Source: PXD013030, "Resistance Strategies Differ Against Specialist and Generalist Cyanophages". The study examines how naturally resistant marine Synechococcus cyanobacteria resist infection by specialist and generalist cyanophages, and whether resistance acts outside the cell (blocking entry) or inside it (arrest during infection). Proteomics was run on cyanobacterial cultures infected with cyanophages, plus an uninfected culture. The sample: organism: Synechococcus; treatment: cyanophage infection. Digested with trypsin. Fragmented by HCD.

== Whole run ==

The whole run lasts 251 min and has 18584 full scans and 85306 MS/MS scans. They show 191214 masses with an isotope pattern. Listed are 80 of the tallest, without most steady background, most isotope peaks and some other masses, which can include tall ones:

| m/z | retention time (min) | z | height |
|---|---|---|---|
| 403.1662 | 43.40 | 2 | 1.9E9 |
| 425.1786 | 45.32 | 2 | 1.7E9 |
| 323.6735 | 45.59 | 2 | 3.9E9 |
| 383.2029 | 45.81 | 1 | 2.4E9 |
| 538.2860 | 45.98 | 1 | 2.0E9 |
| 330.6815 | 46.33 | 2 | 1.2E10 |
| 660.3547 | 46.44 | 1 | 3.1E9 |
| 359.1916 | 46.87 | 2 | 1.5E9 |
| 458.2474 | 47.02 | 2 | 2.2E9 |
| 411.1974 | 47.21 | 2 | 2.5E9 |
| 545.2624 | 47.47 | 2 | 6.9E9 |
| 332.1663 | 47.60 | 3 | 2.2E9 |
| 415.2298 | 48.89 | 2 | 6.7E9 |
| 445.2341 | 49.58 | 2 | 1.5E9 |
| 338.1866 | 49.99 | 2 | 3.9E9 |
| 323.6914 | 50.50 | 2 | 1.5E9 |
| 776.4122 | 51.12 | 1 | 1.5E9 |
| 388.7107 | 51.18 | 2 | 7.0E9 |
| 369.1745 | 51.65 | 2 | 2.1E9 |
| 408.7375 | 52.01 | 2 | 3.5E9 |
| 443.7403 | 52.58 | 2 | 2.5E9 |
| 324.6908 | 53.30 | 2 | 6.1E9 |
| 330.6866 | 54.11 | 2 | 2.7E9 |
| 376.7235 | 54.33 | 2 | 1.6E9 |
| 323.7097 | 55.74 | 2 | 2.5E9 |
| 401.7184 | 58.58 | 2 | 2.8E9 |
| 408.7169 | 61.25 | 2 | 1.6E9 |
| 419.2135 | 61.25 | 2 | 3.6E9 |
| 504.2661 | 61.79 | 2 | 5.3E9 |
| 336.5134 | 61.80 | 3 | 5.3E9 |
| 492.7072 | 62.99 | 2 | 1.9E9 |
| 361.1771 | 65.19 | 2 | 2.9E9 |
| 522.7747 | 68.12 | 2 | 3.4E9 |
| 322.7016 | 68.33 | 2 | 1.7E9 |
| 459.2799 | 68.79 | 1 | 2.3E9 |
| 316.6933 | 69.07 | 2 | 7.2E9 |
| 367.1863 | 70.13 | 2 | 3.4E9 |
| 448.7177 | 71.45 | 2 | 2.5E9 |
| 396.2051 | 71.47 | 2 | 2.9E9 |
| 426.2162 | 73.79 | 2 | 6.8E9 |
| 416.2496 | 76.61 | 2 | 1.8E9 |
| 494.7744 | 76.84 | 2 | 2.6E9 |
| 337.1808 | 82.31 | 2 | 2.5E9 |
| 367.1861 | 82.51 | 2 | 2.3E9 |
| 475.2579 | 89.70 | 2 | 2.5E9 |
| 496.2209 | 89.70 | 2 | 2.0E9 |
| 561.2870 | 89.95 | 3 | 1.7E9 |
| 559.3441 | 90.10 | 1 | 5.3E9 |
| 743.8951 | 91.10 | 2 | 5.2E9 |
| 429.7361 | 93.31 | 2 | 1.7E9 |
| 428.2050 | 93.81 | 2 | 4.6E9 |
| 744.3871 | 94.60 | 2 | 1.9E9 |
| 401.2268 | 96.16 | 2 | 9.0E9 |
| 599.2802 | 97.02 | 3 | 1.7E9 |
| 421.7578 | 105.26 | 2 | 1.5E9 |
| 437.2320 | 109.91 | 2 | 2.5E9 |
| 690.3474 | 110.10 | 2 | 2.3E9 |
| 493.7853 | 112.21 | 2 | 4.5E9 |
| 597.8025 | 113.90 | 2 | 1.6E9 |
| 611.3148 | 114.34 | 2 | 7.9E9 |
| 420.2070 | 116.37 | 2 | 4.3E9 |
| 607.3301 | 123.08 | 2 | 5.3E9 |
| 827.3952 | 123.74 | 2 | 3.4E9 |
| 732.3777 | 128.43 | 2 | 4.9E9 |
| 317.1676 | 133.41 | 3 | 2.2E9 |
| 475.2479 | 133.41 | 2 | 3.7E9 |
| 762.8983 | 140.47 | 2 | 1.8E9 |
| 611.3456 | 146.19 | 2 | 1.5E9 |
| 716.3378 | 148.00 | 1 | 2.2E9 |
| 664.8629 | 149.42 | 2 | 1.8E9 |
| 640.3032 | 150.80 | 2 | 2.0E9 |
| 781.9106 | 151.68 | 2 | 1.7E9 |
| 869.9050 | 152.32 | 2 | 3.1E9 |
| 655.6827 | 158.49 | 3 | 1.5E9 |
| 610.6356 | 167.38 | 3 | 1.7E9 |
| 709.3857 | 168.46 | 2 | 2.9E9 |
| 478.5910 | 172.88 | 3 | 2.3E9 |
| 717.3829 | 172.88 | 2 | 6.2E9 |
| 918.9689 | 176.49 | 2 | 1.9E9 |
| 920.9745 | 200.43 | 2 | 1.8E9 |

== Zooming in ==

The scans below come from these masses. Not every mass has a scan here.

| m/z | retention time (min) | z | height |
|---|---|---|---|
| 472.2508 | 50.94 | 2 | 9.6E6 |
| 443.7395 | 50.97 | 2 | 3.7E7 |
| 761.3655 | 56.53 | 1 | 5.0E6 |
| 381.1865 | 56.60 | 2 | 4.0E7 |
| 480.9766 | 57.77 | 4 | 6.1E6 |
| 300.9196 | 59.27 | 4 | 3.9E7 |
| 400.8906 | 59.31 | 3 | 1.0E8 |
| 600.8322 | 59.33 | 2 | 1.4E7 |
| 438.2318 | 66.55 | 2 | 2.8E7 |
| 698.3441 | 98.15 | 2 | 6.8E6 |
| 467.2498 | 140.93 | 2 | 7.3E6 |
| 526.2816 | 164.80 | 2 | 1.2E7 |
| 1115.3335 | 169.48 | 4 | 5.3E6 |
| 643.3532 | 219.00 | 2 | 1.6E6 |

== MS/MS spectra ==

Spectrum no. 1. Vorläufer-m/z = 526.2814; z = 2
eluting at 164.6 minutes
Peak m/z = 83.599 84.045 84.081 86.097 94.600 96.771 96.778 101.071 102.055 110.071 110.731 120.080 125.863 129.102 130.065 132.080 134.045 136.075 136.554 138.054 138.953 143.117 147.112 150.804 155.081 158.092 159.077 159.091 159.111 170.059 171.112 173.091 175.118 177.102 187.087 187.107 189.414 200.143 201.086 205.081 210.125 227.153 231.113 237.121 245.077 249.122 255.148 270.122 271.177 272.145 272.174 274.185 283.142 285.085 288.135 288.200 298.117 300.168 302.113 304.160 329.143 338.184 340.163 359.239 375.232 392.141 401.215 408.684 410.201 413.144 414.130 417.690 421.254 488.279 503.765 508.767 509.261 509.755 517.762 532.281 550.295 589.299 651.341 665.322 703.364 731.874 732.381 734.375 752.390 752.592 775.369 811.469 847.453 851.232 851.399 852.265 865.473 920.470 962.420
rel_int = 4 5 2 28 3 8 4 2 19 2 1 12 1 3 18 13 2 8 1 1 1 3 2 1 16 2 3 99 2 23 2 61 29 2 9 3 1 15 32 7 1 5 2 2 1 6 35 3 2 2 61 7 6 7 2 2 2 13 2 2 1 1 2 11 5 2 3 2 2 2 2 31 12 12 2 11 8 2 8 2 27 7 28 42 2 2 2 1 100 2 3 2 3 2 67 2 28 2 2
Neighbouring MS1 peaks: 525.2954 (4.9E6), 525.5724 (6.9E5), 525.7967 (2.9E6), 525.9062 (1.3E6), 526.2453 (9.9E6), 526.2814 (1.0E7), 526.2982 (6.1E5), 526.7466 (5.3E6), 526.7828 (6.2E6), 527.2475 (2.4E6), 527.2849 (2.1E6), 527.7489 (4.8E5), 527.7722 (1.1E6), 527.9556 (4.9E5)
Peptide call: WLTYEALR - very strong
Annotation: y1 at 175.118; y2 at 288.200; y3 at 359.239; y4 at 488.279; y5 at 651.341; y6 at 752.390; y7 at 865.473; b2 at 300.168; b3 at 401.215; y1-17 at 158.092; y2-17 at 271.177; y6-18 at 734.375; y7-18 at 847.453; a2 at 272.174; prec-17^2+ at 517.762; internal-EA-28 at 173.091; internal-EA at 201.086; imm(E-18) at 84.045; imm(L/I) at 86.097; imm(E) at 102.055; imm(Y) at 136.075; imm(W) at 159.091

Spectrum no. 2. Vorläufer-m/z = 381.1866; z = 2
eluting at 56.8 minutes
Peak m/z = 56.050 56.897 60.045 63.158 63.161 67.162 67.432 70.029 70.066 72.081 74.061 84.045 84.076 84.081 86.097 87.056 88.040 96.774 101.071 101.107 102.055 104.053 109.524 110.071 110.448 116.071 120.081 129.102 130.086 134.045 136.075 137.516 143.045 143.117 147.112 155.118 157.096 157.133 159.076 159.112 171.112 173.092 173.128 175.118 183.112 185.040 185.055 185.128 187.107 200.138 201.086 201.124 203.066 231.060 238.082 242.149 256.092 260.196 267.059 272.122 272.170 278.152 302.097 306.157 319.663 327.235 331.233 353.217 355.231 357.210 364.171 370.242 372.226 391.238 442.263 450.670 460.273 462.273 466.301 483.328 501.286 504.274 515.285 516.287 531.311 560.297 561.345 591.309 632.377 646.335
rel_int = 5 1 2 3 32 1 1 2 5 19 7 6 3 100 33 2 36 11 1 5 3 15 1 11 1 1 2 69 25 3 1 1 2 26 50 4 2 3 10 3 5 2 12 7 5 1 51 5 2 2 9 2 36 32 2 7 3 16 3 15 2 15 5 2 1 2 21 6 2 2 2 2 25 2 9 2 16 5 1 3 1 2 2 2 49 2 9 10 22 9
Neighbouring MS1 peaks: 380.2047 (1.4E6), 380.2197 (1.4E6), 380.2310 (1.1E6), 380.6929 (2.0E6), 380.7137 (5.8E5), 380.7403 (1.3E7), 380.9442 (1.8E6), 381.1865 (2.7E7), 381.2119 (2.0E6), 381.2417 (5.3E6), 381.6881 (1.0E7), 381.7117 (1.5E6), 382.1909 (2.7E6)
Peptide call: DDAEALK - very strong
Annotation: y1 at 147.112; y2 at 260.196; y3 at 331.233; y4 at 460.273; y5 at 531.311; y6 at 646.335; b2 at 231.060; b3 at 302.097; y1-18 at 129.102; y1-17 at 130.086; y4-18 at 442.263; a1 at 88.040; a2 at 203.066; internal-AEA at 272.122; imm(E-18) at 84.045; imm(K-17) at 84.081; imm(L/I) at 86.097; imm(K) at 101.107; imm(E) at 102.055

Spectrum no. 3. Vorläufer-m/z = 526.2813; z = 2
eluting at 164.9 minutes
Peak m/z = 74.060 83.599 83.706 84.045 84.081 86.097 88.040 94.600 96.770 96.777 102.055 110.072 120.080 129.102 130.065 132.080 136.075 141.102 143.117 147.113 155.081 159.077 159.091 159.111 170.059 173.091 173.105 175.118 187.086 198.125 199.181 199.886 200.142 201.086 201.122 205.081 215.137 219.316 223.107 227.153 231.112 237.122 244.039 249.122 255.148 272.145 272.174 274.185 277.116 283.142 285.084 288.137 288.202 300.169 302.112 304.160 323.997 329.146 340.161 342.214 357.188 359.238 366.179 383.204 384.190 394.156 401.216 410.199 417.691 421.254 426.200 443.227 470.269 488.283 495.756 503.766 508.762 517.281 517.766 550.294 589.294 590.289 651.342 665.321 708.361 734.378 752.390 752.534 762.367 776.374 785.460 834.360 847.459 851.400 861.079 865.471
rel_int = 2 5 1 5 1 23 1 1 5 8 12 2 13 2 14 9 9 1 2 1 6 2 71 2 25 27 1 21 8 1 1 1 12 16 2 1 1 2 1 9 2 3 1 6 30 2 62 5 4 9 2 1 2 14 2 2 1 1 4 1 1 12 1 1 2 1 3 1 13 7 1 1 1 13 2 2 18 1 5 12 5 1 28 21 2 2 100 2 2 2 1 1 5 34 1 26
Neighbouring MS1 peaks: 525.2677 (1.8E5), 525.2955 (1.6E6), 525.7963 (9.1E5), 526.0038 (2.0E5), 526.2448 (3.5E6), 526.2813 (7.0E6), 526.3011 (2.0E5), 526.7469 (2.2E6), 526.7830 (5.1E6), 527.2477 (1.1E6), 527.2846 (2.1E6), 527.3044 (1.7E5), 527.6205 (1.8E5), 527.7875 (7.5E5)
Same precursor as scan 1 and at about the same time. Shared peaks include scan 1's b3, y1, y2, y3, y4, y5, y6 and y7.
Peptide call: WLTYEALR - very strong
Annotation: y1 at 175.118; y2 at 288.202; y3 at 359.238; y4 at 488.283; y5 at 651.342; y6 at 752.390; y7 at 865.471; b2 at 300.169; b3 at 401.216; y3-17 at 342.214; y4-18 at 470.269; y6-18 at 734.378; y7-18 at 847.459; b3-18 at 383.204; a2 at 272.174; prec-17^2+ at 517.766; internal-EA-28 at 173.091; internal-EA at 201.086; internal-LT at 215.137; internal-TYE at 394.156; imm(T) at 74.060; imm(E-18) at 84.045; imm(L/I) at 86.097; imm(E) at 102.055; imm(Y) at 136.075; imm(W) at 159.091

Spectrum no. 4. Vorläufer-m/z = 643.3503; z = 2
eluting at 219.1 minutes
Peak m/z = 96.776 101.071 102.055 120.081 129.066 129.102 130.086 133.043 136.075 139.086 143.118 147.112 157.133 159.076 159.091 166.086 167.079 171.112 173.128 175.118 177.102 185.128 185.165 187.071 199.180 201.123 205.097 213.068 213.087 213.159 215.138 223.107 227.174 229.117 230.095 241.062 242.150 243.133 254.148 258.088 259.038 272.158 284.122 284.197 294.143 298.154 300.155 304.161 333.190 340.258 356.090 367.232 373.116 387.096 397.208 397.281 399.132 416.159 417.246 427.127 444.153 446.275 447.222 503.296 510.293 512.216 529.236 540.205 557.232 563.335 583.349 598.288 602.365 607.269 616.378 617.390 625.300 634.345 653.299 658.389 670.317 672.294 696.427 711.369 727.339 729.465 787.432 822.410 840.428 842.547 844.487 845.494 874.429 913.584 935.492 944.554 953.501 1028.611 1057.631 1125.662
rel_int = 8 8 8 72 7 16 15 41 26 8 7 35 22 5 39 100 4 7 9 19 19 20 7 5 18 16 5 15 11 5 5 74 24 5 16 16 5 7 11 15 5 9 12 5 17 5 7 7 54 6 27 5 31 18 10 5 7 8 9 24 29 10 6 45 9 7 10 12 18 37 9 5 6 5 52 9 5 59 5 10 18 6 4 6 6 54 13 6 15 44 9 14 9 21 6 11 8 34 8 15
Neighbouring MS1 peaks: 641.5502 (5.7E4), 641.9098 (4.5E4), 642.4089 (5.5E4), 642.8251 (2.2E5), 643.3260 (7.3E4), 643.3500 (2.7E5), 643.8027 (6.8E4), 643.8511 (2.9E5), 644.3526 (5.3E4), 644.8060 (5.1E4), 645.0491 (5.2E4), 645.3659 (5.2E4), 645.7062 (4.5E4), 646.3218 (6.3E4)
Peptide call: C(+57.02)PDALIIGLWK - very strong
Annotation: y1 at 147.112; y2 at 333.190; y3 at 446.275; y4 at 503.296; y5 at 616.378; y6 at 729.465; y7 at 842.547; y8 at 913.584; y9 at 1028.611; y10 at 1125.662; y10^2+ at 563.335; b2 at 258.088; b3 at 373.116; b4 at 444.153; b5 at 557.232; b6 at 670.317; b8 at 840.428; b9 at 953.501; y1-18 at 129.102; y1-17 at 130.086; b8-18 at 822.410; b9-18 at 935.492; a1 at 133.043; a2 at 230.095; a4 at 416.159; prec-18^2+ at 634.345; internal-IG-28 at 143.118; internal-AL-28 at 157.133; internal-DA-28 at 159.076; internal-IG at 171.112; internal-AL at 185.128; internal-DA at 187.071; internal-LI-28 at 199.180; internal-PD at 213.087; internal-LI at 227.174; internal-PDA at 284.122; internal-IIG at 284.197; internal-DAL at 300.155; internal-LII at 340.258; internal-PDAL at 397.208; internal-LIIG at 397.281; internal-PDALI at 510.293; imm(W) at 159.091

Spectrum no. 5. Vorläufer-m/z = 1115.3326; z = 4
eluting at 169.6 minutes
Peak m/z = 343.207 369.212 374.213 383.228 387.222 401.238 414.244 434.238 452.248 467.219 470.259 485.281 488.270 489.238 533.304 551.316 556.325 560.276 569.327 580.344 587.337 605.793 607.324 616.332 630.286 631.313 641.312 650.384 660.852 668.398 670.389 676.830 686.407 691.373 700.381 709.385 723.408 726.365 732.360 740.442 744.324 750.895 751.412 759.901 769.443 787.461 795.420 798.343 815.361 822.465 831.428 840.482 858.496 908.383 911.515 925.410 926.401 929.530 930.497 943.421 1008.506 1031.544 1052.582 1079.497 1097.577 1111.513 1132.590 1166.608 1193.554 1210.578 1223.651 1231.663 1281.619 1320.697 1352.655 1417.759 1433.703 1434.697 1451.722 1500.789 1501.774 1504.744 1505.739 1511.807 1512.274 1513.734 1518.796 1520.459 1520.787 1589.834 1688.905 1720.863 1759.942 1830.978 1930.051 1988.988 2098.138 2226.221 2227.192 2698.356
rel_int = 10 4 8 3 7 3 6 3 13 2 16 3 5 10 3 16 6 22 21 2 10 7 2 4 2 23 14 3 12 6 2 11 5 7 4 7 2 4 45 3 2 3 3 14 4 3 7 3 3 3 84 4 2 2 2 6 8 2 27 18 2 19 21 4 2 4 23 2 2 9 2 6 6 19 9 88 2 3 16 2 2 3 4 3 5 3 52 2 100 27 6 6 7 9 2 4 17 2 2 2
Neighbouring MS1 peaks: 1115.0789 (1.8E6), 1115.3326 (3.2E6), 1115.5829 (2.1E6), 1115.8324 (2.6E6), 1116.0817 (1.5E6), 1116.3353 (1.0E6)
Peptide call: unassigned

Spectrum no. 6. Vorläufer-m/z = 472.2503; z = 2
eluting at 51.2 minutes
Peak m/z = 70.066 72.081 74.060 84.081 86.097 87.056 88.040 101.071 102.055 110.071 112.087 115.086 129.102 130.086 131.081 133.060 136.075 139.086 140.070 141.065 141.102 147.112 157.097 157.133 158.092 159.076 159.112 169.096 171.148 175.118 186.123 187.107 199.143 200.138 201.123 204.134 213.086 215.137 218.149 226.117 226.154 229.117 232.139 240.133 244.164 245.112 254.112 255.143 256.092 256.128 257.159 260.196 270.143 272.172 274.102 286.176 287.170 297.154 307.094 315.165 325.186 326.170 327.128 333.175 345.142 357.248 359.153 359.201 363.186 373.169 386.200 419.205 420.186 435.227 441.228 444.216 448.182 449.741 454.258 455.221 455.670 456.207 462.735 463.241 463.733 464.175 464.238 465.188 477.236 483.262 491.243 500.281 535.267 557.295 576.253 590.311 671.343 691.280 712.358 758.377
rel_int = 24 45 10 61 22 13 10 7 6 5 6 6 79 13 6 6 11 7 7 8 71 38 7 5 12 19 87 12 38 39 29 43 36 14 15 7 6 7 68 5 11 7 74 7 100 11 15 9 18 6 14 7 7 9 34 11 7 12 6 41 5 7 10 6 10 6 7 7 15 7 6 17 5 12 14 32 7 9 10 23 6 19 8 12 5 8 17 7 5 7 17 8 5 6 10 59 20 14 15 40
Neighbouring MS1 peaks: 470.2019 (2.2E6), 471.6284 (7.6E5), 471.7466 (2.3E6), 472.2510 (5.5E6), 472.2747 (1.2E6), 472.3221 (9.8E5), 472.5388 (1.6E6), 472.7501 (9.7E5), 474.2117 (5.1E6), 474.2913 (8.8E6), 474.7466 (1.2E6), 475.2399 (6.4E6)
Peptide call: K(+57.02)SNLPDGR - moderate / (+57.02)-KSNLPDGR - very weak
The site of the modification is ambiguous.
Annotation under the best match: y1 at 175.118; y2 at 232.139; y4 at 444.216; y6 at 671.343; y7 at 758.377; b4 at 500.281; b6 at 712.358; y1-17 at 158.092; b2-18 at 255.143; b2-17 at 256.128; a3 at 359.201; prec-18^2+ at 463.241; prec-17^2+ at 463.733; imm(P) at 70.066; imm(L/I) at 86.097; imm(N) at 87.056; imm(D) at 88.040; imm(R-17) at 112.087

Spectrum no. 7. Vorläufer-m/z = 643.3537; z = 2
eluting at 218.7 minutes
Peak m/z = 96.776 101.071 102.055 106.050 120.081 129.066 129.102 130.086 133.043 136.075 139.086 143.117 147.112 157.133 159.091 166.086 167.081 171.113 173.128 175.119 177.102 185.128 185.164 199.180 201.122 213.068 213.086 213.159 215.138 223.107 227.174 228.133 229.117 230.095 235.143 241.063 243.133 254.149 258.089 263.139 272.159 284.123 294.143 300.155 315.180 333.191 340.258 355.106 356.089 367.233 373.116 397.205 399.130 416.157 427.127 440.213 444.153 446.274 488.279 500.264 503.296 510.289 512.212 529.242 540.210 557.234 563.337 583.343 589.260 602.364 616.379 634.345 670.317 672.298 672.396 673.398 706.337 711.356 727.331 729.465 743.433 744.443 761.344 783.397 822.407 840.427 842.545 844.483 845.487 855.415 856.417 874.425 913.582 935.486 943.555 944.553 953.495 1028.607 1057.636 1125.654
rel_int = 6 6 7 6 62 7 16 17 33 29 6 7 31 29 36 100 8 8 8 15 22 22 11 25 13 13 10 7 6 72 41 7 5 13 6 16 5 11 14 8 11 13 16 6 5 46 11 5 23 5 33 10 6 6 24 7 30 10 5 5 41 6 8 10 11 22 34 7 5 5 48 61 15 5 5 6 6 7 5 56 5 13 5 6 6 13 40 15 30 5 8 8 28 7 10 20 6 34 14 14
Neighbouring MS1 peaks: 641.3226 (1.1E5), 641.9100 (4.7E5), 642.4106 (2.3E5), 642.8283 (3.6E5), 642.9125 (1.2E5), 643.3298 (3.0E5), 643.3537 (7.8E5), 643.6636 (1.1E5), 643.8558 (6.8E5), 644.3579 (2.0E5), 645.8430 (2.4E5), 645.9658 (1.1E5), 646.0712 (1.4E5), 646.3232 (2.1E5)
The same precursor as scan 4 and at about the same time. Shared peaks include that scan's y4, y5, y6, y7, y8, y9, y10 and y10^2+.
Peptide call: C(+57.02)PDALIIGLWK - very strong
Annotation: y1 at 147.112; y2 at 333.191; y3 at 446.274; y4 at 503.296; y5 at 616.379; y6 at 729.465; y7 at 842.545; y8 at 913.582; y9 at 1028.607; y10 at 1125.654; y10^2+ at 563.337; b2 at 258.089; b3 at 373.116; b4 at 444.153; b5 at 557.234; b6 at 670.317; b7 at 783.397; b8 at 840.427; b9 at 953.495; y1-18 at 129.102; y1-17 at 130.086; y2-18 at 315.180; b3-18 at 355.106; b8-18 at 822.407; b9-18 at 935.486; a1 at 133.043; a2 at 230.095; a4 at 416.157; a5 at 529.242; prec-18^2+ at 634.345; internal-IG-28 at 143.117; internal-AL-28 at 157.133; internal-IG at 171.113; internal-AL at 185.128; internal-PD at 213.086; internal-PDA at 284.123; internal-DAL at 300.155; internal-PDAL at 397.205; internal-PDALI at 510.289; imm(W) at 159.091
Likely interfering peptide: LLIVTAALLAER, 2+, precursor 641.91. Ions: y1 at 175.119; b2 at 227.174; b3 at 340.258; y4 at 488.279; y6 at 672.396; y7 at 743.433; y8 at 844.483; y9 at 943.555

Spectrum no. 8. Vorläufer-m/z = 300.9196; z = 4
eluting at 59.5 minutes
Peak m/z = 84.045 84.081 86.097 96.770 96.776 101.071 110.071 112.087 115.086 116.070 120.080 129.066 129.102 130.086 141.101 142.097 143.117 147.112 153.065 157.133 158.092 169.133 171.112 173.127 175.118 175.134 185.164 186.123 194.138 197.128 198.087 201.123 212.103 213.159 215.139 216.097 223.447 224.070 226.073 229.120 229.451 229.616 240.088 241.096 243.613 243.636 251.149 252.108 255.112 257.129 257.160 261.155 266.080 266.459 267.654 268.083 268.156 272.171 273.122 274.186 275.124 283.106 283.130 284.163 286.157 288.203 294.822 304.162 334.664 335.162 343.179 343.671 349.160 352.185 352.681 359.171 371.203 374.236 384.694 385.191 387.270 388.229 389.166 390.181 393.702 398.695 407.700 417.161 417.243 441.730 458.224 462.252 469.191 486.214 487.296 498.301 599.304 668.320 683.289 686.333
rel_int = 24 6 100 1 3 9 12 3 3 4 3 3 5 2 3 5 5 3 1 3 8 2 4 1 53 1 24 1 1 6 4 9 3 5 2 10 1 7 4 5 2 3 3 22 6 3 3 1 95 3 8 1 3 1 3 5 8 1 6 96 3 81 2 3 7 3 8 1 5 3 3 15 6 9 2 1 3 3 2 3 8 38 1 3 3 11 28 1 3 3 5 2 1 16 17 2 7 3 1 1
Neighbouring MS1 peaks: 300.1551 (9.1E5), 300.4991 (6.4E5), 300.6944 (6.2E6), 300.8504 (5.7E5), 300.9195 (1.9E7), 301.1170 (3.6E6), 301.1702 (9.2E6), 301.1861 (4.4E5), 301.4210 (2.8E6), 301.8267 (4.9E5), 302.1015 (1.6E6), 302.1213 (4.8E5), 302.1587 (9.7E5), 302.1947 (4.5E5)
Peptide call: PNHHISQIVR - very strong
Annotation: y1 at 175.118; y2 at 274.186; y3 at 387.270; y3^2+ at 194.138; b2 at 212.103; b3 at 349.160; b4 at 486.214; b4^2+ at 243.613; b5 at 599.304; b6 at 686.333; b6^2+ at 343.671; b6^3+ at 229.451; b7^2+ at 407.700; y1-17 at 158.092; y2-17 at 257.160; y4-17 at 498.301; b4-17 at 469.191; b6-18 at 668.320; b6-18^2+ at 334.664; b7-18^2+ at 398.695; a4 at 458.224; internal-IS-28 at 173.127; internal-IV-28 at 185.164; internal-SQ-18 at 198.087; internal-IS at 201.123; internal-IV at 213.159; internal-SQ at 216.097; internal-HI at 251.149; internal-NH at 252.108; internal-HH at 275.124; internal-NHH at 389.166; imm(Q-17) at 84.045; imm(L/I) at 86.097; imm(Q) at 101.071; imm(H) at 110.071; imm(R-17) at 112.087

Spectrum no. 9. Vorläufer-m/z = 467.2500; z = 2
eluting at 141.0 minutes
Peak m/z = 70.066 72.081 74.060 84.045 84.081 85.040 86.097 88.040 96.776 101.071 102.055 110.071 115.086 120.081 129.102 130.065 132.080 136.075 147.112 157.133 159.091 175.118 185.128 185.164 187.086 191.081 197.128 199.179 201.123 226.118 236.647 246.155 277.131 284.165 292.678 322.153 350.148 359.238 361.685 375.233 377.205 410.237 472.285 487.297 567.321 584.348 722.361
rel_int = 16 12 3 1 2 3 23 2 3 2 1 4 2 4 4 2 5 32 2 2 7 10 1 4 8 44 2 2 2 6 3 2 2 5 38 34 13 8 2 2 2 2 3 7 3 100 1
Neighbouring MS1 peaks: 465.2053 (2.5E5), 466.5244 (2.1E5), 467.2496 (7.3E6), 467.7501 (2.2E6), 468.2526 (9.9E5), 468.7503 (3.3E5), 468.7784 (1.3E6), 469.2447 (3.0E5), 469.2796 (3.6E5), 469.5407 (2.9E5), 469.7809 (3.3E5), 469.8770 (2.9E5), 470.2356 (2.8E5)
Peptide call: YWPQIAR - very strong
Annotation: y1 at 175.118; y2 at 246.155; y3 at 359.238; y4 at 487.297; y5 at 584.348; y5^2+ at 292.678; b2 at 350.148; y5-17 at 567.321; y5-17^2+ at 284.165; y6-17^2+ at 377.205; a2 at 322.153; internal-IA-28 at 157.133; internal-IA at 185.128; internal-PQ at 226.118; internal-PQIA at 410.237; imm(P) at 70.066; imm(Q-17) at 84.045; imm(L/I) at 86.097; imm(Q) at 101.071; imm(Y) at 136.075; imm(W) at 159.091

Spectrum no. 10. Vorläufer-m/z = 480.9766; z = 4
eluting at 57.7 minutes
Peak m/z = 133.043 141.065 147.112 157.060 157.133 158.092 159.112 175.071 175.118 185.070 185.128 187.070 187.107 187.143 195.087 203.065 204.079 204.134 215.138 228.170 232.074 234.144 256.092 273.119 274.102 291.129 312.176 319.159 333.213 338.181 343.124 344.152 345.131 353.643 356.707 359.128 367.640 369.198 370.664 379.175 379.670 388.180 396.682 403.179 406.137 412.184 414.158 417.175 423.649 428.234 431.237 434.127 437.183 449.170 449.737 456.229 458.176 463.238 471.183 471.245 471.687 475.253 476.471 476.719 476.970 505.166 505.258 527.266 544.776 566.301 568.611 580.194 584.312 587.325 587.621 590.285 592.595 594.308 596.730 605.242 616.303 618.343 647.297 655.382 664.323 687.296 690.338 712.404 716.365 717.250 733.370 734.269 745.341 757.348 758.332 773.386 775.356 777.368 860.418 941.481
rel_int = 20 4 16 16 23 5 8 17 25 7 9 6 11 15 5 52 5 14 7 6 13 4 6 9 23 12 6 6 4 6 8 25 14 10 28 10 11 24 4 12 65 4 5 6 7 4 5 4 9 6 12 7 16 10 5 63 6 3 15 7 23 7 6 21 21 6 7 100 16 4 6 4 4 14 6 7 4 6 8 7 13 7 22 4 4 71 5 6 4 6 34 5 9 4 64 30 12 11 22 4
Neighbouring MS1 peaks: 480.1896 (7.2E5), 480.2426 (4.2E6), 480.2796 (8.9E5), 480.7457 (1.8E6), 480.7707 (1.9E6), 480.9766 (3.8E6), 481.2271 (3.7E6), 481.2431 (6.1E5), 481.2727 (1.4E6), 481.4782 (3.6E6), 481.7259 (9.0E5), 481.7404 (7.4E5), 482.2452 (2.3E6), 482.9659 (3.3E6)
Peptide call: C(+57.02)GGHQGHVFNDGPRPTGK - very strong
Annotation: y1 at 147.112; y2 at 204.134; y6 at 655.382; y7 at 712.404; y7^2+ at 356.707; y9 at 941.481; y9^2+ at 471.245; y10^2+ at 544.776; y11^2+ at 594.308; y16^3+ at 568.611; y17^3+ at 587.621; b7 at 734.269; b7^2+ at 367.640; b8^2+ at 417.175; b11^2+ at 605.242; y2-17 at 187.107; b6-17 at 580.194; b7-17 at 717.250; b7-17^2+ at 359.128; b11-17^2+ at 596.730; a1 at 133.043; prec-18^4+ at 476.471; prec-17^4+ at 476.719; prec-17^4+ iso1 at 476.970

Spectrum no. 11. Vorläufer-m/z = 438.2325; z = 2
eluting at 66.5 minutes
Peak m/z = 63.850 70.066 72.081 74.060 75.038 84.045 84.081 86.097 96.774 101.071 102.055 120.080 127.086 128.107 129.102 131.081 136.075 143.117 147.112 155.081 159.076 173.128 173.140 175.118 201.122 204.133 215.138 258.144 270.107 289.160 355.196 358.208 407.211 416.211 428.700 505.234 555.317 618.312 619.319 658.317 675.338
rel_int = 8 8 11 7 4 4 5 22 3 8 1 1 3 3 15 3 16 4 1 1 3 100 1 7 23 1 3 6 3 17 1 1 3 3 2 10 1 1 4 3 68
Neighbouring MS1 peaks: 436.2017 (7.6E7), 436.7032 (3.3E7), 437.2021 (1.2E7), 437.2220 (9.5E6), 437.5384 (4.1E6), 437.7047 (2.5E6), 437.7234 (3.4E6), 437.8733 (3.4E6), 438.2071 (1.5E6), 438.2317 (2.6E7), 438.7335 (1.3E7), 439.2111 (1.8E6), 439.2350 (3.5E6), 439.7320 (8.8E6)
Peptide call: TVGLTDNR - very strong
Annotation: y1 at 175.118; y2 at 289.160; y4 at 505.234; y5 at 618.312; y6 at 675.338; b2 at 201.122; b3 at 258.144; y6-17 at 658.317; a1 at 74.060; a2 at 173.128; internal-LT at 215.138; imm(V) at 72.081; imm(L/I) at 86.097

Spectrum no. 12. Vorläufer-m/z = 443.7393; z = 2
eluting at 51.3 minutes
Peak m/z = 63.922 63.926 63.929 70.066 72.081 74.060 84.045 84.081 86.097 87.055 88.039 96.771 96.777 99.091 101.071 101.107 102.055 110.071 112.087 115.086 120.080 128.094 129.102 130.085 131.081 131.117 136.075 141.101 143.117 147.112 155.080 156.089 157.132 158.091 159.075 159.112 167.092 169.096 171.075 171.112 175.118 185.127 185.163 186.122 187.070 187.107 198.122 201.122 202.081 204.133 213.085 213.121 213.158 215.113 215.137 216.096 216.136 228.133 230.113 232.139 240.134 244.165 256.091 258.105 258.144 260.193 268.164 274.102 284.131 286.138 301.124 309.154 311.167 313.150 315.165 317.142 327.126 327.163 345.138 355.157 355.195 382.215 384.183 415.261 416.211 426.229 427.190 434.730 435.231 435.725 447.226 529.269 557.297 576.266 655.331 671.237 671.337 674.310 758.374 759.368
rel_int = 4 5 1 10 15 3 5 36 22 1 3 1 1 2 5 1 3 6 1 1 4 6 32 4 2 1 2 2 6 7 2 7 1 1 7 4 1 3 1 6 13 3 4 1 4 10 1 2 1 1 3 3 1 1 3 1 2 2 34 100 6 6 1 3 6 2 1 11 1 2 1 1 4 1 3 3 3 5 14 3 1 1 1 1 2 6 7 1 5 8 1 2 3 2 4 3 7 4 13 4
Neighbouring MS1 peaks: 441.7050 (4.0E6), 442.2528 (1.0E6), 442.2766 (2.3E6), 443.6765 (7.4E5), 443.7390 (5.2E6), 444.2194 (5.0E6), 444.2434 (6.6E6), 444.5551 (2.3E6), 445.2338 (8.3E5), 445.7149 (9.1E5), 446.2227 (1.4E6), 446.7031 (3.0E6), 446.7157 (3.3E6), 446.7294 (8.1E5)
Peptide call: KSNLPDGR - very strong
Annotation: y1 at 175.118; y2 at 232.139; y5 at 557.297; y6 at 671.337; y7 at 758.374; b2 at 216.136; b6 at 655.331; y1-17 at 158.091; y2-17 at 215.113; y4-17 at 427.190; y6-18^2+ at 327.163; b2-18 at 198.122; b3-17 at 313.150; b4-17 at 426.229; a1 at 101.107; prec-18^2+ at 434.730; prec-17^2+ at 435.231; internal-SNL at 315.165; imm(P) at 70.066; imm(K-17) at 84.081; imm(L/I) at 86.097; imm(N) at 87.055; imm(D) at 88.039; imm(R-17) at 112.087

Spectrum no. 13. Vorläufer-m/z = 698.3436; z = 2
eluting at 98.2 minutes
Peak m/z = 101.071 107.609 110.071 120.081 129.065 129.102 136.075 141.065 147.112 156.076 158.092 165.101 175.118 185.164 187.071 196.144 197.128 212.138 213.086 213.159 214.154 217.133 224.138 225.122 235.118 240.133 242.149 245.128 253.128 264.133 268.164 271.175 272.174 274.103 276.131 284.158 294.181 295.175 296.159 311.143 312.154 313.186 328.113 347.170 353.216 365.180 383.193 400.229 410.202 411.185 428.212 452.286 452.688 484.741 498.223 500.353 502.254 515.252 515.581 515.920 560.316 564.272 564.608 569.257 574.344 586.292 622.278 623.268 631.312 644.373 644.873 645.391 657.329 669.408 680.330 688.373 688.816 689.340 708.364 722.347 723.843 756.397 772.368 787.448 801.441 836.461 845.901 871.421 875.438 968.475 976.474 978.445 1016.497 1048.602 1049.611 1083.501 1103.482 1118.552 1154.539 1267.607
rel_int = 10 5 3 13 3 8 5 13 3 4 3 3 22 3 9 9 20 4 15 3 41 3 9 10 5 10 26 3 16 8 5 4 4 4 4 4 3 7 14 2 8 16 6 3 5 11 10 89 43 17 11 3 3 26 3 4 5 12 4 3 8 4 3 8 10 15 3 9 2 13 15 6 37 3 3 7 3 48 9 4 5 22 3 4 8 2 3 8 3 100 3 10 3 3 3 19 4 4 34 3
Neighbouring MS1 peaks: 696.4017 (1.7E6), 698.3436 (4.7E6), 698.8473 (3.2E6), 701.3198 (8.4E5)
Peptide call: QLADPDVAADPQR - very strong
Annotation: y1 at 175.118; y3 at 400.229; y4 at 515.252; y5 at 586.292; y6 at 657.329; y7 at 756.397; y8 at 871.421; y9 at 968.475; y9^2+ at 484.741; y10 at 1083.501; y11 at 1154.539; b2 at 242.149; b3 at 313.186; b4 at 428.212; y1-17 at 158.092; y4-17 at 498.223; b2-18 at 224.138; b2-17 at 225.122; b3-18 at 295.175; b3-17 at 296.159; b4-18 at 410.202; b4-17 at 411.185; b6-18 at 622.278; b6-17 at 623.268; b10-18 at 978.445; a1 at 101.071; a2 at 214.154; prec-18^2+ at 689.340; internal-AD at 187.071; internal-DP at 213.086; internal-PDV at 312.154; internal-DPD at 328.113; internal-PDVA at 383.193; internal-PDVAAD at 569.257

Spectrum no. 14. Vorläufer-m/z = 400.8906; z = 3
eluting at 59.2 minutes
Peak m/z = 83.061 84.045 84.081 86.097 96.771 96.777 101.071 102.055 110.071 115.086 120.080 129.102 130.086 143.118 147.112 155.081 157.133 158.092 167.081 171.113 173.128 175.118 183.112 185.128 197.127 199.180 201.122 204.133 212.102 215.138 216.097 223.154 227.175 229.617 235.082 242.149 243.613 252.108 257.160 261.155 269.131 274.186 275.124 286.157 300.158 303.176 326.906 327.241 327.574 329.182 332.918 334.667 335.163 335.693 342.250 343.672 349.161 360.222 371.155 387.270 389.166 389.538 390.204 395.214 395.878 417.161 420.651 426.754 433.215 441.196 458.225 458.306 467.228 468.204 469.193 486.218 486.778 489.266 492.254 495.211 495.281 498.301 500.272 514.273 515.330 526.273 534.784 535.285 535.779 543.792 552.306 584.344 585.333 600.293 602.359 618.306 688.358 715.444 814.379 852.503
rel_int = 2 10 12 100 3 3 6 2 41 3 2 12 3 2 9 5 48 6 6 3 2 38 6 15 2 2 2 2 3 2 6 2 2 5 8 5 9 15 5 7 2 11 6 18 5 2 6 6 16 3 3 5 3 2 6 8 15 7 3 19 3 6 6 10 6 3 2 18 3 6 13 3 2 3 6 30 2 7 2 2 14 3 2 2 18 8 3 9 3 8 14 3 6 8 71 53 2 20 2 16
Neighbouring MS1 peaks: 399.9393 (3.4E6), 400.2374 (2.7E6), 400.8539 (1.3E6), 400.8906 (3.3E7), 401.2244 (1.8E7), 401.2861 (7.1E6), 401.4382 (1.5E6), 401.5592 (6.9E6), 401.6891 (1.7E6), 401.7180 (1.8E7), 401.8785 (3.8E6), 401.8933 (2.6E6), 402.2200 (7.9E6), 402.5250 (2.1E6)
Same neutral mass as scan 8, in a different charge state and at about the same time. Recurring here: that scan's b2, b3, b4, b4^2+, b6^2+, y1, y2 and y3.
Peptide call: PNHHISQIVR - very strong
Annotation: y1 at 175.118; y2 at 274.186; y3 at 387.270; y4 at 515.330; y5 at 602.359; y6 at 715.444; y7 at 852.503; y7^2+ at 426.754; y8^2+ at 495.281; y9^2+ at 552.306; b2 at 212.102; b3 at 349.161; b4 at 486.218; b4^2+ at 243.613; b5^2+ at 300.158; b6^2+ at 343.672; y1-17 at 158.092; y2-17 at 257.160; y4-17 at 498.301; y5-18 at 584.344; y5-17 at 585.333; y9-17^2+ at 543.792; b4-18 at 468.204; b4-17 at 469.193; b6-18^2+ at 334.667; a4 at 458.225; prec-17^3+ at 395.214; internal-IS-28 at 173.128; internal-IS-18 at 183.112; internal-IS at 201.122; internal-SQ at 216.097; internal-QI at 242.149; internal-NH at 252.108; internal-HH at 275.124; internal-ISQ at 329.182; internal-NHH at 389.166; imm(Q-17) at 84.045; imm(L/I) at 86.097; imm(Q) at 101.071; imm(H) at 110.071

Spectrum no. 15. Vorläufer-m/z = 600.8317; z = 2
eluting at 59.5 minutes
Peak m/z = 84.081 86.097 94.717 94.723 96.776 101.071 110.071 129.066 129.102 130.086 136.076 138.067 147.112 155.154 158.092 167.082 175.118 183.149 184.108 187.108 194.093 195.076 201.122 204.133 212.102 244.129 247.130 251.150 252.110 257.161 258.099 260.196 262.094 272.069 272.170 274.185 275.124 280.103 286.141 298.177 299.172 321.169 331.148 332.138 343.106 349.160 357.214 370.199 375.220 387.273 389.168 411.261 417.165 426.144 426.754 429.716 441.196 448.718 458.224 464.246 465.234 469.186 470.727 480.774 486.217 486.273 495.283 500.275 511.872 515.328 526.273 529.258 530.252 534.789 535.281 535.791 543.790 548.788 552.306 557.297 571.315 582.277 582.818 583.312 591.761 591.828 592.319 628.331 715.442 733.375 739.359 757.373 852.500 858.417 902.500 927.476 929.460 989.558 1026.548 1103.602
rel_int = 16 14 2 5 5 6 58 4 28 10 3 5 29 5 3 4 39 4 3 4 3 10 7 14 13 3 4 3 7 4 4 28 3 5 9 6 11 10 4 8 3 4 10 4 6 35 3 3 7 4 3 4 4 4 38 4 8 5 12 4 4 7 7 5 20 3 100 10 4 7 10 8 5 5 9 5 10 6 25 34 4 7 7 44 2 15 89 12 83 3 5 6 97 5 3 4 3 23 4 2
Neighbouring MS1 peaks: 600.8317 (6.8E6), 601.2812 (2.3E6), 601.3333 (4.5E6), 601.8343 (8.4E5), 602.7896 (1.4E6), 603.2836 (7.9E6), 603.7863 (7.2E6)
Same neutral mass as scan 8, at another charge and at about the same time. Recurring here: that scan's b2, b3, b4, y1, y2 and y3.
Peptide call: PNHHISQIVR - very strong
Annotation: y1 at 175.118; y2 at 274.185; y3 at 387.273; y4 at 515.328; y6 at 715.442; y7 at 852.500; y7^2+ at 426.754; y8 at 989.558; y8^2+ at 495.283; y9 at 1103.602; y9^2+ at 552.306; b2 at 212.102; b3 at 349.160; b4 at 486.217; b8 at 927.476; b8^2+ at 464.246; b9 at 1026.548; y1-17 at 158.092; y2-17 at 257.161; y9-17^2+ at 543.790; b2-18 at 194.093; b2-17 at 195.076; b3-18 at 331.148; b5-17 at 582.277; a2 at 184.108; a3 at 321.169; a4 at 458.224; prec-18^2+ at 591.828; prec-17^2+ at 592.319; internal-IS at 201.122; internal-HH-28 at 247.130; internal-HI at 251.150; internal-NH at 252.110; internal-HH at 275.124; internal-NHH at 389.168; imm(L/I) at 86.097; imm(Q) at 101.071; imm(H) at 110.071

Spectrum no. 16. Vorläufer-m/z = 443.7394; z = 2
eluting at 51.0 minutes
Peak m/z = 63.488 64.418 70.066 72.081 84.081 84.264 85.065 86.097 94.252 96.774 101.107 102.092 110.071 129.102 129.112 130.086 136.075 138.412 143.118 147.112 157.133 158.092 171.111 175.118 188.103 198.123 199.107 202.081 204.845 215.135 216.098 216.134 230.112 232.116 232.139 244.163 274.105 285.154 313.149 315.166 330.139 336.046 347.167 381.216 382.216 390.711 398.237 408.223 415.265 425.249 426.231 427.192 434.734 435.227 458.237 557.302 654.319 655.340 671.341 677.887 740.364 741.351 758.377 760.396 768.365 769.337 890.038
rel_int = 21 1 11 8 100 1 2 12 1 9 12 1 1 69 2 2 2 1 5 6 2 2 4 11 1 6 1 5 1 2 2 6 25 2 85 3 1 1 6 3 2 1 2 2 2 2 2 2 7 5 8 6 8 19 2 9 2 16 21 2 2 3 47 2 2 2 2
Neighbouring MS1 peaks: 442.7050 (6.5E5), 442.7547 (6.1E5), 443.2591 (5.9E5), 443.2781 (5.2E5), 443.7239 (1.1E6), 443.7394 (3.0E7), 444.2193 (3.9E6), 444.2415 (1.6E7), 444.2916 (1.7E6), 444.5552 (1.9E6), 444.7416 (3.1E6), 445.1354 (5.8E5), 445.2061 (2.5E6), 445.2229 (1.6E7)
Same precursor as scan 12 and at about the same time. Recurring here: scan 12's b2, b6, y1, y2, y5, y6 and y7.
Peptide call: KSNLPDGR - very strong
Annotation: y1 at 175.118; y2 at 232.139; y3 at 347.167; y5 at 557.302; y6 at 671.341; y7 at 758.377; b2 at 216.134; b6 at 655.340; y1-17 at 158.092; y3-17 at 330.139; y4-17 at 427.192; y6-17 at 654.319; y7-18 at 740.364; y7-17 at 741.351; b2-18 at 198.123; b2-17 at 199.107; b3-17 at 313.149; b4-18 at 425.249; b4-17 at 426.231; a1 at 101.107; prec-18^2+ at 434.734; prec-17^2+ at 435.227; internal-SN at 202.081; internal-SNL at 315.166; imm(P) at 70.066; imm(K-17) at 84.081; imm(L/I) at 86.097; imm(R) at 129.112

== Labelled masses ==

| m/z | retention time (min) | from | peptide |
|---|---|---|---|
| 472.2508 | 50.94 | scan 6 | K(+57.02)SNLPDGR (site uncertain) |
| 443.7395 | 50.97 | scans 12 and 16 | KSNLPDGR |
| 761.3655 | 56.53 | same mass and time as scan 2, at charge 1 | DDAEALK |
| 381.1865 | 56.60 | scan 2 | DDAEALK |
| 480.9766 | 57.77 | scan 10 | C(+57.02)GGHQGHVFNDGPRPTGK |
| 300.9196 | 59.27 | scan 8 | PNHHISQIVR |
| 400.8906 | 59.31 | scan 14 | PNHHISQIVR |
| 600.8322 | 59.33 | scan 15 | PNHHISQIVR |
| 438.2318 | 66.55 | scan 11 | TVGLTDNR |
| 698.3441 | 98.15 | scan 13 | QLADPDVAADPQR |
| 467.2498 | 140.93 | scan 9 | YWPQIAR |
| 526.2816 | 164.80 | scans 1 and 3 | WLTYEALR |
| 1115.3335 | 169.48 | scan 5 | no label |
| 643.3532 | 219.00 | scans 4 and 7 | C(+57.02)PDALIIGLWK |